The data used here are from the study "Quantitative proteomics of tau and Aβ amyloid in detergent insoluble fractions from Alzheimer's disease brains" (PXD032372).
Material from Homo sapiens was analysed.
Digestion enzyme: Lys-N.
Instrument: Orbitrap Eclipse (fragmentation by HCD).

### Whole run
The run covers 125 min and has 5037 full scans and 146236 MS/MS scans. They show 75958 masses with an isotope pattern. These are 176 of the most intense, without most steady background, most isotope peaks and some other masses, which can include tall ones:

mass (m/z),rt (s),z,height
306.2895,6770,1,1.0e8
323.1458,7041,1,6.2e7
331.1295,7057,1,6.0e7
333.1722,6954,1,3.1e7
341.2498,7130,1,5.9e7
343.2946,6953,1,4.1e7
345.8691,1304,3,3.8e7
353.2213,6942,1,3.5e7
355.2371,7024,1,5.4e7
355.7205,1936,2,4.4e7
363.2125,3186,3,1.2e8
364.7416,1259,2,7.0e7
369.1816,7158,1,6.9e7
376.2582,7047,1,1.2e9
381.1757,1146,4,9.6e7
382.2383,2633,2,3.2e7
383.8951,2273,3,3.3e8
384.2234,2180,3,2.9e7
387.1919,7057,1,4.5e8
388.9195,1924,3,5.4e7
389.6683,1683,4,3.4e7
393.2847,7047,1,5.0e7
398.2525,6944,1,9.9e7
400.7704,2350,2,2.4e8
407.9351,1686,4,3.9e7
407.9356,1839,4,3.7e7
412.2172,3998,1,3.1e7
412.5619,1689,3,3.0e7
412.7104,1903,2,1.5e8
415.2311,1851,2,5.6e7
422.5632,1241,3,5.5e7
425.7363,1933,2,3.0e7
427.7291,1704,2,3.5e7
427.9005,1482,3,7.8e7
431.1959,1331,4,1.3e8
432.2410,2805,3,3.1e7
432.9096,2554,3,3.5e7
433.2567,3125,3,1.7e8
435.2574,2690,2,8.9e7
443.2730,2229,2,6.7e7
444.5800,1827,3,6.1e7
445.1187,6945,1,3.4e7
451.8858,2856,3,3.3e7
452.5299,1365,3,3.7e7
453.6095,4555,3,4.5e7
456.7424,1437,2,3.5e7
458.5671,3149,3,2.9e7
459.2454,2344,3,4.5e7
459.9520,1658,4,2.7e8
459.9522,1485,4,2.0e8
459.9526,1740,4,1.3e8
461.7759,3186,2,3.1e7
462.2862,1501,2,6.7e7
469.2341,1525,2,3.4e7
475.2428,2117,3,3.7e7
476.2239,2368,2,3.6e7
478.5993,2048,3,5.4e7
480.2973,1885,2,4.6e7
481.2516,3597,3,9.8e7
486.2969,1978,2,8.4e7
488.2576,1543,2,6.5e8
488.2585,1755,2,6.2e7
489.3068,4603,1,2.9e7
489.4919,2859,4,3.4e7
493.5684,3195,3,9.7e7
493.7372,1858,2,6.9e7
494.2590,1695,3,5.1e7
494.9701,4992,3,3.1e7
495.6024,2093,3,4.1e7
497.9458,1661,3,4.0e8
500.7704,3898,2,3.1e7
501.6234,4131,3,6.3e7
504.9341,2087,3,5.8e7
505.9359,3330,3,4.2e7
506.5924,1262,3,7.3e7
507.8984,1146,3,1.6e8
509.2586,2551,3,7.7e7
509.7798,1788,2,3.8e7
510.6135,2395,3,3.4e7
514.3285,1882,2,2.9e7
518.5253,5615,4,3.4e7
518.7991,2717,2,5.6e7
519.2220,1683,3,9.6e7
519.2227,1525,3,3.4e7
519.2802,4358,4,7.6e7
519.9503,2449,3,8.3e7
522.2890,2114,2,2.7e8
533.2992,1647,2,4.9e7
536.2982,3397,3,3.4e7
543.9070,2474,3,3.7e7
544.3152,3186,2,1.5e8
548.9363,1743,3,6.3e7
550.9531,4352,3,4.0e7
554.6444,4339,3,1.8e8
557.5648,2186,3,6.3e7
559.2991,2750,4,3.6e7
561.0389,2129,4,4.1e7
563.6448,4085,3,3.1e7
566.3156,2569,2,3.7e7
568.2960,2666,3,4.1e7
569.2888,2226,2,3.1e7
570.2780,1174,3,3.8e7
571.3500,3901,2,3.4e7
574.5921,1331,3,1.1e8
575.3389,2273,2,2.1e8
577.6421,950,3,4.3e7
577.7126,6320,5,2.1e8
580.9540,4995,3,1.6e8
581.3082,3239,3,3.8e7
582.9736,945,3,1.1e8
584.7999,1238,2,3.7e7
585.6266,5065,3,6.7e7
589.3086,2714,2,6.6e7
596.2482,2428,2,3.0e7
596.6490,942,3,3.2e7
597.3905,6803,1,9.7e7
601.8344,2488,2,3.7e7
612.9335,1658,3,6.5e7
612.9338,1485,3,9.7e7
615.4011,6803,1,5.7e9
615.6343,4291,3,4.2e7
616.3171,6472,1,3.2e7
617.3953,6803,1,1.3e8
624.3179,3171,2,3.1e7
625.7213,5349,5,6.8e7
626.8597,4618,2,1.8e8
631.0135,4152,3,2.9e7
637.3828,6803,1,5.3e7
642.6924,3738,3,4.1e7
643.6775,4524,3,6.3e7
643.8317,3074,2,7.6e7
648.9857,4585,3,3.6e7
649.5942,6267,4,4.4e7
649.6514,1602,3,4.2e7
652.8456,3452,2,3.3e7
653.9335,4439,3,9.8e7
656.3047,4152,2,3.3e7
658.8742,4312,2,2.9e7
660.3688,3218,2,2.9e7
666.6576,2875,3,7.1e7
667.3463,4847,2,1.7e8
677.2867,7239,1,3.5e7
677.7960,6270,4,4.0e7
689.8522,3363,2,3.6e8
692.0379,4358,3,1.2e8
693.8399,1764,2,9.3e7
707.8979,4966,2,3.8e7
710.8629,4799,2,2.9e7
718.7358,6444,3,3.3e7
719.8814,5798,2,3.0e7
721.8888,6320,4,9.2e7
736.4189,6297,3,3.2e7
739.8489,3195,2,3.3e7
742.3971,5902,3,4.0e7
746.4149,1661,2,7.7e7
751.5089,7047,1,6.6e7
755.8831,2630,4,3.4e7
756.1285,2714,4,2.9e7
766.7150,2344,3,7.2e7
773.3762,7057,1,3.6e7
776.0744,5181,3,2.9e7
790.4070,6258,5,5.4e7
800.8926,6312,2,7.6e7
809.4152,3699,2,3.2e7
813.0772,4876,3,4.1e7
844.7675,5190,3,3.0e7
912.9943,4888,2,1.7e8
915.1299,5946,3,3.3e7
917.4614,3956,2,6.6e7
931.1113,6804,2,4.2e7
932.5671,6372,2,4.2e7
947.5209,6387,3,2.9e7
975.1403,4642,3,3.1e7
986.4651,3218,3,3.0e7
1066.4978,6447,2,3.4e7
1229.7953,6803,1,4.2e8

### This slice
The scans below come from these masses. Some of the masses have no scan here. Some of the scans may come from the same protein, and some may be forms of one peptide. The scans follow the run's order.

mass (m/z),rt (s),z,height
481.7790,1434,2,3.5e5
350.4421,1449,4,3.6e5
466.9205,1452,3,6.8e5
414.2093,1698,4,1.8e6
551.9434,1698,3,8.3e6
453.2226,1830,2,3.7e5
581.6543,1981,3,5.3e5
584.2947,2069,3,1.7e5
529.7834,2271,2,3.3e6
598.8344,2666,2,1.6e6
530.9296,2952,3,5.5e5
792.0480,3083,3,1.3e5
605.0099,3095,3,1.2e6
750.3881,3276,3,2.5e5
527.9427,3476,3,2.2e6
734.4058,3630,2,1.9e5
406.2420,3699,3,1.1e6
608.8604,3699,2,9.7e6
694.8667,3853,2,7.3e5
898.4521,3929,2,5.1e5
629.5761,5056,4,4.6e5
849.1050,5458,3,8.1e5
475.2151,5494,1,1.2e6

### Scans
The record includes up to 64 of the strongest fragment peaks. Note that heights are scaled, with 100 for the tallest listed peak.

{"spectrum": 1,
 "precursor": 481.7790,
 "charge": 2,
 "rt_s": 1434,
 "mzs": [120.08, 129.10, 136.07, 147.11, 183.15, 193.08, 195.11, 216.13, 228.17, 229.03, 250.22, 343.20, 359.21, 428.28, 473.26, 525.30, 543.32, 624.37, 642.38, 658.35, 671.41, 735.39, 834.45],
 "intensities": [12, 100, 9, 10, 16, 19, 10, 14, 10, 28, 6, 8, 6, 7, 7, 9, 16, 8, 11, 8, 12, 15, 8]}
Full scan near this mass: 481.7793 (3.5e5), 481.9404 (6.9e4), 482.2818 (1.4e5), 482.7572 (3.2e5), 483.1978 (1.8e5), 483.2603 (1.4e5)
Fragment ions:
- 193.08: y2
- 228.17: b2
- 343.20: b3
- 428.28: internal ISKV
- 473.26: precursor-NH3²⁺
- 525.30: b5-H2O
- 543.32: b5
- 671.41: b6
- 735.39: y7
- 834.45: y8
Putative peptide: KVDISKVSS
Confidence in the match: 99%
Protein: Microtubule-associated protein 4 (MAP4, P27816)

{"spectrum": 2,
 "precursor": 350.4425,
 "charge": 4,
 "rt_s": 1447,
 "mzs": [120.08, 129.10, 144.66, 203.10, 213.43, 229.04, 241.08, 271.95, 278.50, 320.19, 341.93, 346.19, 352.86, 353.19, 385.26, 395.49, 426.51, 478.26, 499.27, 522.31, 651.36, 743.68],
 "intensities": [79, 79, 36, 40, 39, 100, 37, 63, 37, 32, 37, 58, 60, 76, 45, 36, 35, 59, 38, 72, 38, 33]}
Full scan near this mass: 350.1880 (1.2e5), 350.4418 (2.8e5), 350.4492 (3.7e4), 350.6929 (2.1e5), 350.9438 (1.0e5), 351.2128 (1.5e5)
Fragment ions:
- 120.08: imm(F)
- 129.10: b2²⁺
- 346.19: precursor-NH3⁴⁺
- 385.26: b3
- 522.31: y4
- 651.36: y5
Putative peptide: KKQTDFEHRIP
Confidence in the match: 90%
Protein: ATP-dependent 6-phosphofructokinase, platelet type (PFKP, Q01813)

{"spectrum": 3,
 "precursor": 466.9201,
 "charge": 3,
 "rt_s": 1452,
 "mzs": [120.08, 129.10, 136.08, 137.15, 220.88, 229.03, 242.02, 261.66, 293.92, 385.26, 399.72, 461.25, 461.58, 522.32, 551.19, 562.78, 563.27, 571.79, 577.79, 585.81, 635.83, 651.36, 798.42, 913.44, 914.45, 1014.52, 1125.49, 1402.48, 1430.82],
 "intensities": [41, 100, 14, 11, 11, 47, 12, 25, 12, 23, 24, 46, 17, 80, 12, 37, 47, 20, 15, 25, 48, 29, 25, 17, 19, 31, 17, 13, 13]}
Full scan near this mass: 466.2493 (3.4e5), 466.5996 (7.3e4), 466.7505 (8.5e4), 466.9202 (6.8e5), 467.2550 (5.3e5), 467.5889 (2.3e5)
The same neutral mass as scan 2, at another charge and at about the same time. Recurring here: that scan's b2²⁺, b3, y4 and y5.
Fragment ions:
- 120.08: imm(F)
- 129.10: b2²⁺
- 261.66: y4²⁺
- 385.26: b3
- 399.72: y6²⁺
- 461.25: precursor-NH3³⁺
- 522.32: y4
- 562.78: y9-H2O²⁺
- 563.27: y9-NH3²⁺
- 571.79: y9²⁺
- 585.81: b9²⁺
- 635.83: y10²⁺
- 651.36: y5
- 798.42: y6
- 913.44: y7
- 914.45: y7 isotope
- 1014.52: b8
Putative peptide: KKQTDFEHRIP
Confidence in the match: 99%
Protein: ATP-dependent 6-phosphofructokinase, platelet type (PFKP, Q01813)

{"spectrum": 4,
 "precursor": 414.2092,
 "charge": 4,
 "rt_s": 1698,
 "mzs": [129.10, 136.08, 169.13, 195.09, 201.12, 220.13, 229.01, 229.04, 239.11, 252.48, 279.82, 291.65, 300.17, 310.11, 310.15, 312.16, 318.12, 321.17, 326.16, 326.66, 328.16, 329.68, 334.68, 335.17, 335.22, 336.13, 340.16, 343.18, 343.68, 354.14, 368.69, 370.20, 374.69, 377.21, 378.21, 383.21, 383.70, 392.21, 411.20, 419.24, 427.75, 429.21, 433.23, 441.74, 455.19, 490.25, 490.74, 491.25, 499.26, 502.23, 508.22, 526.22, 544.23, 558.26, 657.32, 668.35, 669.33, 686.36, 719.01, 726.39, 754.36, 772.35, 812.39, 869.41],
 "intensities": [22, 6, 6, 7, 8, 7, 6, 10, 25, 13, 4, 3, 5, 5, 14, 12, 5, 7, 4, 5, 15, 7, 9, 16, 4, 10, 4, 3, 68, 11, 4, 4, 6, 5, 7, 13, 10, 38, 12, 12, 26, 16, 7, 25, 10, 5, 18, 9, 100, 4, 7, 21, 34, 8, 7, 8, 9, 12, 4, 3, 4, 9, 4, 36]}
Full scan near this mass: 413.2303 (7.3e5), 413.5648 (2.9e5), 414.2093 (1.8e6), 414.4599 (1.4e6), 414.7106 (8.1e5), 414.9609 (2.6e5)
Fragment ions:
- 239.11: internal TH
- 300.17: b5²⁺
- 310.15: y3-H2O
- 328.16: y3
- 334.68: b6-H2O²⁺
- 335.17: b6-NH3²⁺
- 336.13: internal DTH-H2O
- 340.16: internal THT
- 343.68: b6²⁺
- 354.14: internal DTH
- 383.21: b7-H2O²⁺
- 383.70: b7-NH3²⁺
- 392.21: b7²⁺
- 411.20: y4-H2O
- 429.21: y4
- 433.23: b8-NH3²⁺
- 441.74: b8²⁺
- 455.19: internal DTHT
- 490.25: b9-H2O²⁺
- 490.74: b9-NH3²⁺
- 499.26: b9²⁺
- 526.22: y5-H2O
- 544.23: y5
- 657.32: y6
- 668.35: b6-H2O
- 669.33: b6-NH3
- 686.36: b6
- 754.36: y14-H2O²⁺
- 772.35: y7
Putative peptide: KGERQSPVDIDTHTA
Confidence in the match: 99%
Protein: Carbonic anhydrase 2 (CA2, P00918)

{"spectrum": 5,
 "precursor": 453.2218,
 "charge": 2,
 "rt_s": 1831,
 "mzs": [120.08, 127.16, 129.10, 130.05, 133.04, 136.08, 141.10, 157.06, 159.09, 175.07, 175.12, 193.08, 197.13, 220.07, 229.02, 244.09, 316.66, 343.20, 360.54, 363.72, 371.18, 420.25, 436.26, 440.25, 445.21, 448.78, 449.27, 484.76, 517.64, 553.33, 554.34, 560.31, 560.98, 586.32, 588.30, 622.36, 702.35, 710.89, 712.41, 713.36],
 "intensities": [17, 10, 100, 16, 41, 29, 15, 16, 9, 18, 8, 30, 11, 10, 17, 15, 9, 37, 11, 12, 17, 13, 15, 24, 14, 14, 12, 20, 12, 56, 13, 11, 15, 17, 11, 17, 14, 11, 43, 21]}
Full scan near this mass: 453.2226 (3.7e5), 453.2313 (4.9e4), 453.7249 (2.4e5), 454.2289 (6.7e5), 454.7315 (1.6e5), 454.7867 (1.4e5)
Fragment ions:
- 133.04: imm(C(cam))
- 175.07: y2-H2O
- 193.08: y2
- 343.20: b3
- 371.18: internal PLC(cam)
- 440.25: b4
- 553.33: b5
- 713.36: b6
Putative peptide: KVDPLC(cam)SS
Confidence in the match: 98%
Protein: G protein-regulated inducer of neurite outgrowth 1 (GPRIN1, Q7Z2K8)

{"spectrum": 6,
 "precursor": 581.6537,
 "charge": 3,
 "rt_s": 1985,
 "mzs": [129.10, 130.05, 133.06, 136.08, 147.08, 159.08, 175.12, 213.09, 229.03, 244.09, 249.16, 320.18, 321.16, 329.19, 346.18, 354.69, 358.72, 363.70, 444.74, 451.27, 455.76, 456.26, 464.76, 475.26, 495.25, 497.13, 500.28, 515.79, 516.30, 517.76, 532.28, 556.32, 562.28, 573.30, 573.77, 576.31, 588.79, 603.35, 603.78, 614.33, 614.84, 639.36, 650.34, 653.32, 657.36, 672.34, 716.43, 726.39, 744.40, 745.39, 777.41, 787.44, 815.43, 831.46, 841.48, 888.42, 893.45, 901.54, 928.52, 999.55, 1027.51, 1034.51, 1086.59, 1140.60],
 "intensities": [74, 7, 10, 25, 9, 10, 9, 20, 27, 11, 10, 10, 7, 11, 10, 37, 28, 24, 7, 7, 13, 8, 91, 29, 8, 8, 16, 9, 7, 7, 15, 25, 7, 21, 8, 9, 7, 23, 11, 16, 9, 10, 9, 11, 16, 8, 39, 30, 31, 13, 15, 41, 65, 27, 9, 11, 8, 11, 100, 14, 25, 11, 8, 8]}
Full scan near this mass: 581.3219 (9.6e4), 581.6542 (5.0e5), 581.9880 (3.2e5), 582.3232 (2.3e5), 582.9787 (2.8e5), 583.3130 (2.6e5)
Fragment ions:
- 159.08: internal SA
- 213.09: internal PD
- 320.18: b6-H2O²⁺
- 329.19: b6²⁺
- 358.72: y6²⁺
- 363.70: b7-H2O²⁺
- 455.76: y8-H2O²⁺
- 456.26: y8-NH3²⁺
- 464.76: y8²⁺
- 475.26: y4
- 500.28: y9²⁺
- 556.32: b5
- 562.28: b11-NH3²⁺
- 603.35: y5
- 639.36: b6-H2O
- 657.36: b6
- 716.43: y6
- 726.39: b7-H2O
- 744.40: b7
- 787.44: a8
- 815.43: b8
- 831.46: y7
- 928.52: y8
- 999.55: y9
- 1027.51: b10
- 1086.59: y10
- 1140.60: b11
Putative peptide: RLATNTSAPDLKNVRS
Confidence in the match: 99%
Protein: Microtubule-associated protein 4 (MAP4, P27816)

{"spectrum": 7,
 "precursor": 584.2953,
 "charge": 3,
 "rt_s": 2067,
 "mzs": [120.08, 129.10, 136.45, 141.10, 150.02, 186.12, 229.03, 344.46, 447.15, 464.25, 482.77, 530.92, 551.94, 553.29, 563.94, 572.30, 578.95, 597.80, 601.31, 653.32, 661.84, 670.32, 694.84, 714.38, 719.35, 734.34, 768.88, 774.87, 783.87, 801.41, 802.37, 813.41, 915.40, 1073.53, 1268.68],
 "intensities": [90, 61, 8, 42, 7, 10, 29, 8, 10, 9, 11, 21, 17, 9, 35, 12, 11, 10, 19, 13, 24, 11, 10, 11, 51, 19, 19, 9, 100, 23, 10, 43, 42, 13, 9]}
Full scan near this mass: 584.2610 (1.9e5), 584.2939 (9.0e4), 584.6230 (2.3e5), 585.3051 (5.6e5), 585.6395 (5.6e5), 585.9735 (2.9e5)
Fragment ions:
- 120.08: imm(F)
- 464.25: y4
- 601.31: y5
- 694.84: b13²⁺
- 714.38: y6
- 801.41: y7
- 1073.53: y10
Putative peptide: KSFDSLGSQSLHTRTS
Confidence in the match: 90%
Protein: Rho guanine nucleotide exchange factor 7 (ARHGEF7, Q14155)

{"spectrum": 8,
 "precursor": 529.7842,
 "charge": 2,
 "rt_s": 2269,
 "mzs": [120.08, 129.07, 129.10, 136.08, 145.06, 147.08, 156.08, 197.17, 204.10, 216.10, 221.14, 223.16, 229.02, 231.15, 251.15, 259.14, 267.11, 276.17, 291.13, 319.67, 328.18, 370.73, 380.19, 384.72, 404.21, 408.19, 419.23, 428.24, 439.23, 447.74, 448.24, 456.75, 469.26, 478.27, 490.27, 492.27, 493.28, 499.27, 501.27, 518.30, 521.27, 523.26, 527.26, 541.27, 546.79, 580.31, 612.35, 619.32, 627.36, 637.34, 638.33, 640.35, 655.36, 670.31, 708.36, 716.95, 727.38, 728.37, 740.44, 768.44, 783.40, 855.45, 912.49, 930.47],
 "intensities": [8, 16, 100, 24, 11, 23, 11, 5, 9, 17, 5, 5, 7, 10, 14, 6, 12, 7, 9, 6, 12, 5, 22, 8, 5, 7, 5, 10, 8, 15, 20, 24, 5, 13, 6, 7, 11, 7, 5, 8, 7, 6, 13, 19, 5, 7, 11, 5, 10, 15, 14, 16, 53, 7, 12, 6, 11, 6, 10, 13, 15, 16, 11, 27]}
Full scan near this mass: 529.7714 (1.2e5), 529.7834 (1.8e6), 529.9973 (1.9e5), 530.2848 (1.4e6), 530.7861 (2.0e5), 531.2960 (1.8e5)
Fragment ions:
- 120.08: imm(F)
- 129.07: y2-H2O
- 145.06: internal SG
- 147.08: y2
- 204.10: y3
- 216.10: internal SGA
- 223.16: internal HL-CO
- 251.15: internal HL
- 259.14: b2-NH3
- 267.11: internal EH
- 276.17: b2
- 291.13: y4
- 319.67: b5-NH3²⁺
- 328.18: b5²⁺
- 380.19: internal LEH
- 384.72: b6²⁺
- 404.21: y5
- 419.23: b7-H2O²⁺
- 428.24: b7²⁺
- 447.74: b8-H2O²⁺
- 448.24: b8-NH3²⁺
- 456.75: b8²⁺
- 492.27: b9²⁺
- 493.28: internal LEHL
- 501.27: b4-NH3
- 518.30: b4
- 521.27: precursor-NH3²⁺
- 523.26: y6-H2O
- 527.26: internal FLEH
- 541.27: y6
- 627.36: a5
- 637.34: b5-H2O
- 638.33: b5-NH3
- 655.36: b5
- 670.31: y7
- 740.44: a6
- 768.44: b6
- 783.40: y8
- 912.49: b8
- 930.47: y9
Putative peptide: KFLEHLSGAG
Confidence in the match: 99%
Protein: ATP-dependent 6-phosphofructokinase, platelet type (PFKP, Q01813)

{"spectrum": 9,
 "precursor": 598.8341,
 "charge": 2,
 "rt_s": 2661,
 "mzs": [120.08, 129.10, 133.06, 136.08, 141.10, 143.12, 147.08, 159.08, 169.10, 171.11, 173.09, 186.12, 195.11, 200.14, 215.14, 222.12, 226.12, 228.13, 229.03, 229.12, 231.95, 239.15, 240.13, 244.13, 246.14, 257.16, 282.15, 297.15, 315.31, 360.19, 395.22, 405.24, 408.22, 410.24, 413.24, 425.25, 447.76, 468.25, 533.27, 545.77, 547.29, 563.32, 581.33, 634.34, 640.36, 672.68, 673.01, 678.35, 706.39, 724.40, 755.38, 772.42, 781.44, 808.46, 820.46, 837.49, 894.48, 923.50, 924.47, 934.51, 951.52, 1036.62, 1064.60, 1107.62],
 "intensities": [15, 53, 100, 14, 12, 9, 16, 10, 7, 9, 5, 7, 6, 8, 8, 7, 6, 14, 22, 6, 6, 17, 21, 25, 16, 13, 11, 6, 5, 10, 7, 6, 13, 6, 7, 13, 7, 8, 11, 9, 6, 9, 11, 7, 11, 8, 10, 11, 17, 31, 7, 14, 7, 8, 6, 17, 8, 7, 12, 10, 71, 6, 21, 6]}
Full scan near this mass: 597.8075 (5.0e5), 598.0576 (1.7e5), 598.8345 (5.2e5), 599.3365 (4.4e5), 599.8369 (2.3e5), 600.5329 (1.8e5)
Fragment ions:
- 133.06: y1
- 141.10: internal PA-CO
- 143.12: internal IG-CO
- 169.10: internal PA
- 171.11: internal IG
- 215.14: internal TI
- 226.12: internal QP
- 228.13: y2-H2O
- 229.12: y2-NH3
- 239.15: b2-H2O
- 240.13: b2-NH3
- 246.14: y2
- 257.16: b2
- 297.15: internal QPA
- 360.19: y4
- 408.22: b4-NH3
- 410.24: b8-H2O²⁺
- 413.24: internal PTTI
- 425.25: b4
- 447.76: b9²⁺
- 468.25: internal PAPTT
- 581.33: internal PAPTTI
- 706.39: b7-H2O
- 724.40: b7
- 755.38: y8-NH3
- 772.42: y8
- 820.46: b8-NH3
- 837.49: b8
- 951.52: b10
- 1036.62: a11
- 1064.60: b11
Putative peptide: KQPAPTTIGGLN
Confidence in the match: 99%
Protein: Microtubule-associated protein 4 (MAP4, P27816)

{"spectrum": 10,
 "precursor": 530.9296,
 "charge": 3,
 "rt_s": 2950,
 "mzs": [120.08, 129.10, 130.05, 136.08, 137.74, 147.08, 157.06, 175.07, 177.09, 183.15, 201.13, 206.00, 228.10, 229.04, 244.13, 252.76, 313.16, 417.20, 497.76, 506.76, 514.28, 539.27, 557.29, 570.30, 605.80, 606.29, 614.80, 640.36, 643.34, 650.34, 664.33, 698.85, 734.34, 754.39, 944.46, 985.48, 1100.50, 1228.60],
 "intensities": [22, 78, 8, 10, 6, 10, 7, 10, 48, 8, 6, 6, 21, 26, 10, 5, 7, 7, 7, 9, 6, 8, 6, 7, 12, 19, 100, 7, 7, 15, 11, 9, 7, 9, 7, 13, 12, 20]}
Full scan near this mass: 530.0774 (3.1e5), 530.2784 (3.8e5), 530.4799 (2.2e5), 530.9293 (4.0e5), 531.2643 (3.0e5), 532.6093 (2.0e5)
Fragment ions:
- 147.08: internal SS-CO
- 157.06: internal SS-H2O
- 175.07: internal SS
- 177.09: y2
- 244.13: b2
- 497.76: b8-H2O²⁺
- 506.76: b8²⁺
- 557.29: b9²⁺
- 605.80: b10-H2O²⁺
- 606.29: b10-NH3²⁺
- 614.80: b10²⁺
- 664.33: b11²⁺
- 698.85: b12-H2O²⁺
- 1228.60: b10
Putative peptide: KDVRWPTETDVSSA
Confidence in the match: 90%
Protein: Microtubule-associated protein 4 (MAP4, P27816)

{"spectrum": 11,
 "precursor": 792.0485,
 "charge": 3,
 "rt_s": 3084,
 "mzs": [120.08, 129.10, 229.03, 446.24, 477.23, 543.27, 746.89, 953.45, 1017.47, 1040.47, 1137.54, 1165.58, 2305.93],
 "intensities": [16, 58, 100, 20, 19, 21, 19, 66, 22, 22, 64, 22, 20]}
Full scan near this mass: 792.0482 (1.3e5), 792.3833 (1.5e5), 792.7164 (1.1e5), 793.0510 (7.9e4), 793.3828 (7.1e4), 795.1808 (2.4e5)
Fragment ions:
- 120.08: imm(F)
- 477.23: y8²⁺
- 953.45: y8
- 1017.47: b19-NH3²⁺
- 1040.47: y9
- 1137.54: y10
Putative peptide: KNVLGHM(ox)QQGGAPSPFDRNFGT
Confidence in the match: 60%
Protein: ATP-dependent 6-phosphofructokinase, platelet type (PFKP, Q01813), if the peptide is right

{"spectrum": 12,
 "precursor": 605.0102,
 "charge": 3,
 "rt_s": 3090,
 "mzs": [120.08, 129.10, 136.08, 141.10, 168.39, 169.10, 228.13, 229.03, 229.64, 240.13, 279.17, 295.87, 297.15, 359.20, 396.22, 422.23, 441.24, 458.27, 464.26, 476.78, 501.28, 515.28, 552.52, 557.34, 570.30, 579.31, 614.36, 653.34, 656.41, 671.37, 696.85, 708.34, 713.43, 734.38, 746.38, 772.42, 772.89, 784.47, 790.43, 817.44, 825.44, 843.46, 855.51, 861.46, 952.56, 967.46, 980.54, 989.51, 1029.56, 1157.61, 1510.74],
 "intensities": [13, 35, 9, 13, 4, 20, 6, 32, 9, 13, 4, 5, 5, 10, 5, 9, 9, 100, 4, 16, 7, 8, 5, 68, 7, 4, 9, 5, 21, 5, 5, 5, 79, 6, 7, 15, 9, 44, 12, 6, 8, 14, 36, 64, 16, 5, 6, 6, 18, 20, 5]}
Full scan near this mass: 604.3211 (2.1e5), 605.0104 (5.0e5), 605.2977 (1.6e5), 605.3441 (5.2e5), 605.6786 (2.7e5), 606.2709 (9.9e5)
Fragment ions:
- 141.10: internal AP-CO
- 169.10: internal AP
- 228.13: internal AGV
- 229.64: y4²⁺
- 240.13: internal APA
- 279.17: y5²⁺
- 297.15: internal PAAG
- 396.22: internal PAAGV
- 422.23: b9-H2O²⁺
- 441.24: y4-NH3
- 458.27: y4
- 476.78: y10²⁺
- 515.28: b11²⁺
- 557.34: y5
- 570.30: b13-H2O²⁺
- 579.31: b13²⁺
- 656.41: y6
- 671.37: b7-H2O
- 713.43: y7
- 772.42: b8-H2O
- 784.47: y8
- 790.43: b8
- 843.46: b9-H2O
- 855.51: y9
- 861.46: b9
- 952.56: y10
- 1029.56: b11
- 1157.61: b13
Putative peptide: KTTTLSGTAPAAGVVPSRV
Confidence in the match: 90%
Protein: Microtubule-associated protein 4 (MAP4, P27816)

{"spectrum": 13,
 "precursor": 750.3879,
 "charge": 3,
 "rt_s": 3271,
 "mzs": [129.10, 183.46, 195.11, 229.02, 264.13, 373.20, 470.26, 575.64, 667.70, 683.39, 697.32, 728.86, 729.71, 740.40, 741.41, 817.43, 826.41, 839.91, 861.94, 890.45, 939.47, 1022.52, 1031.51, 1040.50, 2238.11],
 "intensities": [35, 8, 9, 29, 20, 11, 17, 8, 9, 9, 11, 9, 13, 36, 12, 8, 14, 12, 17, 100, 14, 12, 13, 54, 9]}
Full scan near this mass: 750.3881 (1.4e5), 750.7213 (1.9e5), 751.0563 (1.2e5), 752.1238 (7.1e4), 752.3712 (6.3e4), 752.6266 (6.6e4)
Fragment ions:
- 195.11: internal PP
- 373.20: y4
- 470.26: y5
- 817.43: b17-H2O²⁺
- 826.41: b17²⁺
- 861.94: b18²⁺
- 890.45: b19²⁺
- 1022.52: b22-NH3²⁺
- 1040.50: b11
Putative peptide: KTNPVSSGPGDPRSLGTAGPPSAV
Confidence in the match: 60%
Protein: G protein-regulated inducer of neurite outgrowth 1 (GPRIN1, Q7Z2K8), if the peptide is right

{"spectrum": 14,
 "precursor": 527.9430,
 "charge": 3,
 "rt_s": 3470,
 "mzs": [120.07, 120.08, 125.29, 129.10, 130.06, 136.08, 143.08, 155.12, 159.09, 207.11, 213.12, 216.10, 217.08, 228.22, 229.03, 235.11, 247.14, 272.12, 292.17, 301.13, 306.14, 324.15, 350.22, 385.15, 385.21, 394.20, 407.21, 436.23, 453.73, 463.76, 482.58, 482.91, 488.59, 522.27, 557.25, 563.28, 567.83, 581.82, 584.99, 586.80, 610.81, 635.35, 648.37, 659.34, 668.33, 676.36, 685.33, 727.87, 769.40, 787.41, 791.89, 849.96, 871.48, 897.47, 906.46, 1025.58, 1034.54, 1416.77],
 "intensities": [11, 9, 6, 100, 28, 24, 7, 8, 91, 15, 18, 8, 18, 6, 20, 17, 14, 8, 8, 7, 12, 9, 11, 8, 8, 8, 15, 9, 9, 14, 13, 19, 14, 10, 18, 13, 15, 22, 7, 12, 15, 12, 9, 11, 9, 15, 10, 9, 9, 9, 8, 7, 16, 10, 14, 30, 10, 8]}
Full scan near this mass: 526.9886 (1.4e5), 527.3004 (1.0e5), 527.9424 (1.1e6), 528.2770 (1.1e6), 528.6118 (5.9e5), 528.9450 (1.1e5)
Fragment ions:
- 120.07: y1
- 136.08: imm(Y)
- 159.09: imm(W)
- 216.10: y2-H2O
- 217.08: y2-NH3
- 272.12: internal AAE
- 292.17: b2
- 306.14: internal YAA
- 350.22: internal HLV
- 385.21: y6²⁺
- 407.21: b7²⁺
- 453.73: y7²⁺
- 463.76: b8²⁺
- 522.27: precursor-NH3³⁺
- 557.25: y4
- 563.28: b5
- 581.82: b10²⁺
- 648.37: a6
- 659.34: b6-NH3
- 676.36: b6
- 769.40: y6
- 906.46: y7
- 1025.58: b9
Putative peptide: KYAAELHLVHWNT
Confidence in the match: 99%
Protein: Carbonic anhydrase 2 (CA2, P00918)

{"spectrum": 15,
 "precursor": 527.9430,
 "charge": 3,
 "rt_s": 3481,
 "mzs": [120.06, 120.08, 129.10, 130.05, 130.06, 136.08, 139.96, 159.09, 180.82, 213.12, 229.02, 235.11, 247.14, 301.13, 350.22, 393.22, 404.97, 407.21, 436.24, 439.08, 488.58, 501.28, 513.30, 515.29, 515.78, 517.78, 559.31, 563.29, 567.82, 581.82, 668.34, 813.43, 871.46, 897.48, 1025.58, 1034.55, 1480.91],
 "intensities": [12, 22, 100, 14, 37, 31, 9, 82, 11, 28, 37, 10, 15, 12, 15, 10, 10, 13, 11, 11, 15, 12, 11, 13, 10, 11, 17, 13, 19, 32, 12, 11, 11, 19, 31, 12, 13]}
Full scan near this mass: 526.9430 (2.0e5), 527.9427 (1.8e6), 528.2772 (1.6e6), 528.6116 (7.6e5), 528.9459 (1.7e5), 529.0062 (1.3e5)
Same precursor as scan 14 and at about the same time. The peaks in common include that scan's b5, b7²⁺, b9, b10²⁺ and y1.
Fragment ions:
- 120.06: y1
- 136.08: imm(Y)
- 159.09: imm(W)
- 350.22: internal HLV
- 407.21: b7²⁺
- 501.28: y8-H2O²⁺
- 513.30: b9²⁺
- 563.29: b5
- 581.82: b10²⁺
- 813.43: b7
- 1025.58: b9
Putative peptide: KYAAELHLVHWNT
Confidence in the match: 90%
Protein: Carbonic anhydrase 2 (CA2, P00918)

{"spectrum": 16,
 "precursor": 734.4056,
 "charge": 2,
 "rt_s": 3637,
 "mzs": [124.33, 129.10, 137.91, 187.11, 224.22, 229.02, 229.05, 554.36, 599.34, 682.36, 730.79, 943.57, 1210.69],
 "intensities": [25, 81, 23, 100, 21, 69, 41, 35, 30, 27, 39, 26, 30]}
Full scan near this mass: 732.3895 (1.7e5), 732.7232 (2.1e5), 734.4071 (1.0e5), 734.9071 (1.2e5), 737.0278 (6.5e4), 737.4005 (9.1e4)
Fragment ions:
- 187.11: y2
- 554.36: b5
- 1210.69: b11
Putative peptide: KNVVLPTETEVAPA
Confidence in the match: 60%
Protein: Microtubule-associated protein 4 (MAP4, P27816), if the peptide is right

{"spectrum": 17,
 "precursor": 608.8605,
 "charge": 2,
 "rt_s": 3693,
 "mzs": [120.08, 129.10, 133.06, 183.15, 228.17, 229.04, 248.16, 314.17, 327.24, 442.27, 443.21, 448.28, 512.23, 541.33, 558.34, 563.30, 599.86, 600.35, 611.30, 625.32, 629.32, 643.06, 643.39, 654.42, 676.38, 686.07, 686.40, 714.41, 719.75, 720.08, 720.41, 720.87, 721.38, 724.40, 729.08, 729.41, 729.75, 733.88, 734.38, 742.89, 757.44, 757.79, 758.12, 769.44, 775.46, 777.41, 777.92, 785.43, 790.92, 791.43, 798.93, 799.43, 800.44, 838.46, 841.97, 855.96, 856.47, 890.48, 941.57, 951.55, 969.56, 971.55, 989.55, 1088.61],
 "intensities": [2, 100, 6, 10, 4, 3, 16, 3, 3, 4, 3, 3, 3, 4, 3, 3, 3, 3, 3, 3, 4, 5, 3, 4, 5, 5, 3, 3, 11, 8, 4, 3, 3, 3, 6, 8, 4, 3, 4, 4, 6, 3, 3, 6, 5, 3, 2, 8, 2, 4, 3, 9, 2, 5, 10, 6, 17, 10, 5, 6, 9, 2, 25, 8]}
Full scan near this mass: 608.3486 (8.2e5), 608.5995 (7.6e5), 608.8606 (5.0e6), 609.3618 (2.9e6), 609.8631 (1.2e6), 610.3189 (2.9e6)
Fragment ions:
- 228.17: b2
- 248.16: y2
- 314.17: internal VVD
- 327.24: b3
- 442.27: b4
- 443.21: internal DVLD
- 448.28: y4
- 541.33: b5
- 563.30: y5
- 599.86: precursor-H2O²⁺
- 600.35: precursor-NH3²⁺
- 654.42: b6
- 676.38: y6
- 757.44: y7-H2O
- 769.44: b7
- 775.46: y7
- 838.46: b8-H2O
- 856.47: b8
- 890.48: y8
- 941.57: a9
- 951.55: b9-H2O
- 969.56: b9
- 971.55: y9-H2O
- 989.55: y9
- 1088.61: y10
Putative peptide: KVVDVLDSIKT
Confidence in the match: 99%
Protein: Carbonic anhydrase 2 (CA2, P00918)

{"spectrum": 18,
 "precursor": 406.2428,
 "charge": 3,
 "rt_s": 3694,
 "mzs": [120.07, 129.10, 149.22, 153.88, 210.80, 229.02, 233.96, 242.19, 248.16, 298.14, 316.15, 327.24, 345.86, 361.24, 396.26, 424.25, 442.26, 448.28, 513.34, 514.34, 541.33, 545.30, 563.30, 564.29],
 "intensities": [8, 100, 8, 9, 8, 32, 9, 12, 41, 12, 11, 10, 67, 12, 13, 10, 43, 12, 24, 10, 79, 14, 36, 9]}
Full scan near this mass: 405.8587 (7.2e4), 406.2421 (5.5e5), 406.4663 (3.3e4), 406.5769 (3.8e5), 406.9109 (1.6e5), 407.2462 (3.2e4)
Same neutral mass as scan 17, at another charge and at about the same time. Shared peaks include that scan's b3, b4, b5, y2, y4 and y5.
Fragment ions:
- 120.07: y1
- 242.19: internal IK
- 248.16: y2
- 298.14: internal LDS-H2O
- 316.15: internal LDS
- 327.24: b3
- 361.24: y3
- 424.25: b4-H2O
- 442.26: b4
- 448.28: y4
- 513.34: a5
- 541.33: b5
- 545.30: y5-H2O
- 563.30: y5
Putative peptide: KVVDVLDSIKT
Confidence in the match: 99%
Protein: Carbonic anhydrase 2 (CA2, P00918)

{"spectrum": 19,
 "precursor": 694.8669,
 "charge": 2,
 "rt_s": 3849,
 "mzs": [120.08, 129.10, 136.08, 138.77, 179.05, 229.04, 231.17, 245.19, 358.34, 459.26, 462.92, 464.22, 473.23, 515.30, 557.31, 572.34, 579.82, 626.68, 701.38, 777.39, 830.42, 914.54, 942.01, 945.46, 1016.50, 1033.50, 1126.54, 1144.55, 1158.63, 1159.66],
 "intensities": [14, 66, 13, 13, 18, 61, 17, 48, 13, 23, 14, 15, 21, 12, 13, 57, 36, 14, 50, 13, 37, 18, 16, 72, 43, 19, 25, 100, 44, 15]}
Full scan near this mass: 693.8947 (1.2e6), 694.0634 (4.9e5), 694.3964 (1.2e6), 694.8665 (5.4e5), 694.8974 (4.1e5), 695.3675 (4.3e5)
Fragment ions:
- 245.19: y2
- 459.26: b5
- 464.22: b9-H2O²⁺
- 473.23: b9²⁺
- 572.34: b6
- 701.38: b7
- 830.42: b8
- 945.46: b9
- 1016.50: b10
- 1126.54: b11-H2O
- 1144.55: b11
Putative peptide: KSTAALEEDAQIL
Confidence in the match: 99%
Protein: Rho guanine nucleotide exchange factor 7 (ARHGEF7, Q14155) (or a close relative)

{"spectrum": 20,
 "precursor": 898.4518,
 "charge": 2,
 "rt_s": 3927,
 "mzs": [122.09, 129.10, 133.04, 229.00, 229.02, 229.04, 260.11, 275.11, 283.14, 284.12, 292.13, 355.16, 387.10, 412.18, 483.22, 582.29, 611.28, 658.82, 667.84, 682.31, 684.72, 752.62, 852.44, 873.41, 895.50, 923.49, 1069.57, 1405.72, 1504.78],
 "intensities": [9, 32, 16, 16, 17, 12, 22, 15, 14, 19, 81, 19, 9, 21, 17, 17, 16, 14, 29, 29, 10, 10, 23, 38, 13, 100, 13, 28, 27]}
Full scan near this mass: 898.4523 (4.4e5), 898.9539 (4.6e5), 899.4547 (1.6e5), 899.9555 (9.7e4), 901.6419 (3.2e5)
Fragment ions:
- 133.04: imm(C(cam))
- 260.11: internal VC(cam)
- 283.14: internal PGQ
- 284.12: internal PGE
- 292.13: y2
- 355.16: internal APGE
- 412.18: internal PGQE
- 483.22: internal PGEAGA
- 658.82: b15-H2O²⁺
- 667.84: b15²⁺
- 873.41: y9
- 895.50: a10
- 923.49: b10
- 1405.72: b16
- 1504.78: b17
Putative peptide: KLPGQEGAAAPGEAGAVC(cam)L
Confidence in the match: 60%
Protein: G protein-regulated inducer of neurite outgrowth 1 (GPRIN1, Q7Z2K8), if the peptide is right

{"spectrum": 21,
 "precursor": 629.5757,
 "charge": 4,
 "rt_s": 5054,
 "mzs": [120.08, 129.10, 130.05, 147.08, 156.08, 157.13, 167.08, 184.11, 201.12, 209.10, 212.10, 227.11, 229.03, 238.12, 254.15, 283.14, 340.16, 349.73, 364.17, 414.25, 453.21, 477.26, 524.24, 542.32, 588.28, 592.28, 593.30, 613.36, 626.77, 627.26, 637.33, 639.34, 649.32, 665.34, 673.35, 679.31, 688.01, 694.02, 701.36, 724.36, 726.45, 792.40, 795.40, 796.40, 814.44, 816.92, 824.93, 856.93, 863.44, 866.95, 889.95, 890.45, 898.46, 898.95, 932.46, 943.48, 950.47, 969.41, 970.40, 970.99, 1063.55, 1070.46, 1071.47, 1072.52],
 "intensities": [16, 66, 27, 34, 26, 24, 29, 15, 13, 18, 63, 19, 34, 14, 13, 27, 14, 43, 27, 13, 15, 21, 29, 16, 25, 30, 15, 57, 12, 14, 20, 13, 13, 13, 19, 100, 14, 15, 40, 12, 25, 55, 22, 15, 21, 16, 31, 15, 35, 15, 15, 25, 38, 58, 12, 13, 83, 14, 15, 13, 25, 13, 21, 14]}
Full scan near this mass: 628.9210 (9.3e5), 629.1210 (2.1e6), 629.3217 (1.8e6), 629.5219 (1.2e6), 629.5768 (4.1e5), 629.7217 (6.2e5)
Fragment ions:
- 130.05: y1-NH3
- 147.08: y1
- 588.28: b5
- 665.34: y12²⁺
- 701.36: b6
- 814.44: b7
- 856.93: b15²⁺
- 898.46: y16-H2O²⁺
- 898.95: y16-NH3²⁺
- 943.48: b8
- 970.99: b17²⁺
- 1072.52: b9
Putative peptide: KEWSGLLEELARN(deam)GQIDKEAVQ isolated at M+1
Confidence in the match: 65%
Other candidates: KEWSGLLEELARNGQ(deam)IDKEAVQ isolated at M+1, 25%
Protein: ATP-dependent 6-phosphofructokinase, platelet type (PFKP, Q01813)

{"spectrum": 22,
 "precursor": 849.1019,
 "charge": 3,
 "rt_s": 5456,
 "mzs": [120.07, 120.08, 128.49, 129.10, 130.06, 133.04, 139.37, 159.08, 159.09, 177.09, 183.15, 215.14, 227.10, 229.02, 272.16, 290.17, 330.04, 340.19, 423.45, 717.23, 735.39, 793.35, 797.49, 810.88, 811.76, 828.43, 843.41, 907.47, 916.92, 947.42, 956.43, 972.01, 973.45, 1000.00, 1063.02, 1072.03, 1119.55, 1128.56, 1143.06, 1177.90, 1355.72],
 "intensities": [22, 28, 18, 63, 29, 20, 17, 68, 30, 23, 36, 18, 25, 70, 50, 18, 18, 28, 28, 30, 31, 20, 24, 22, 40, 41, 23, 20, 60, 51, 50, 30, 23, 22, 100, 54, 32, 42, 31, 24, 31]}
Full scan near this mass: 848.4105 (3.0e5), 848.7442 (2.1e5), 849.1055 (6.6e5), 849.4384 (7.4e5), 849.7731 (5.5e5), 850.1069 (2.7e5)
Fragment ions:
- 120.07: y1
- 159.08: y2-H2O
- 159.09: imm(W)
- 177.09: y2
- 272.16: y3-H2O
- 290.17: y3
- 735.39: b14²⁺
- 797.49: b7
- 828.43: b15²⁺
- 843.41: precursor-NH3³⁺
- 907.47: b17²⁺
- 1000.00: b19²⁺
- 1063.02: b21-H2O²⁺
- 1072.03: b21²⁺
- 1119.55: b22-H2O²⁺
- 1128.56: b22²⁺
- 1355.72: b12
Putative peptide: KGQIKEIGWTDVGGWTGQGGSILGT
Confidence in the match: 90%
Protein: ATP-dependent 6-phosphofructokinase, platelet type (PFKP, Q01813)

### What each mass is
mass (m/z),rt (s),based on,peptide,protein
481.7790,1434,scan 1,KVDISKVSS,MAP4
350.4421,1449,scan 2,KKQTDFEHRIP,PFKP
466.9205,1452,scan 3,KKQTDFEHRIP,PFKP
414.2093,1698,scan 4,KGERQSPVDIDTHTA,CA2
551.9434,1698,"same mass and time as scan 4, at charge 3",KGERQSPVDIDTHTA,CA2
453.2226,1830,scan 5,KVDPLC(cam)SS,GPRIN1
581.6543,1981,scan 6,RLATNTSAPDLKNVRS,MAP4
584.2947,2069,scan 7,KSFDSLGSQSLHTRTS,ARHGEF7
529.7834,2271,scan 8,KFLEHLSGAG,PFKP
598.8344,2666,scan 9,KQPAPTTIGGLN,MAP4
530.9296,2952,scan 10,KDVRWPTETDVSSA,MAP4
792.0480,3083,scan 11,KNVLGHM(ox)QQGGAPSPFDRNFGT (uncertain),"PFKP, if the peptide is right"
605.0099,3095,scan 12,KTTTLSGTAPAAGVVPSRV,MAP4
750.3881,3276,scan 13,KTNPVSSGPGDPRSLGTAGPPSAV (uncertain),"GPRIN1, if the peptide is right"
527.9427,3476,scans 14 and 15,KYAAELHLVHWNT,CA2
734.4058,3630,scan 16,KNVVLPTETEVAPA (uncertain),"MAP4, if the peptide is right"
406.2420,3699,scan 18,KVVDVLDSIKT,CA2
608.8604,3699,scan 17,KVVDVLDSIKT,CA2
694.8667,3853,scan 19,KSTAALEEDAQIL,ARHGEF7 (or a close relative)
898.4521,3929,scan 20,KLPGQEGAAAPGEAGAVC(cam)L (uncertain),"GPRIN1, if the peptide is right"
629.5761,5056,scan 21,KEWSGLLEELARN(deam)GQIDKEAVQ isolated at M+1 (uncertain),PFKP
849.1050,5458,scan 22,KGQIKEIGWTDVGGWTGQGGSILGT,PFKP
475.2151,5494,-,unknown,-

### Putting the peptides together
- Scans 1, 6, 9, 10 and 12: 5 peptides of Microtubule-associated protein 4 (MAP4, P27816). These scans cover residues 318-331, 726-737, 871-889, 922-937 and 1029-1037 of its 1152 residues. Scan 16 may belong here too.
- Scans 2, 3, 8, 21 and 22: 4 peptides of ATP-dependent 6-phosphofructokinase, platelet type (PFKP, Q01813). These scans cover residues 15-24, 139-160, 455-479 and 736-746 of its 784 residues. Scan 11 may belong here too.
- Scans 4, 14, 15, 17 and 18: 3 peptides of Carbonic anhydrase 2 (CA2, P00918). These scans cover residues 24-38, 113-125 and 158-168 of its 260 residues.
- Scans 7 and 19: 2 peptides of Rho guanine nucleotide exchange factor 7 (ARHGEF7, Q14155). These scans cover residues 152-167 and 702-714 of its 803 residues. 1 of the peptides could also come from a close relative.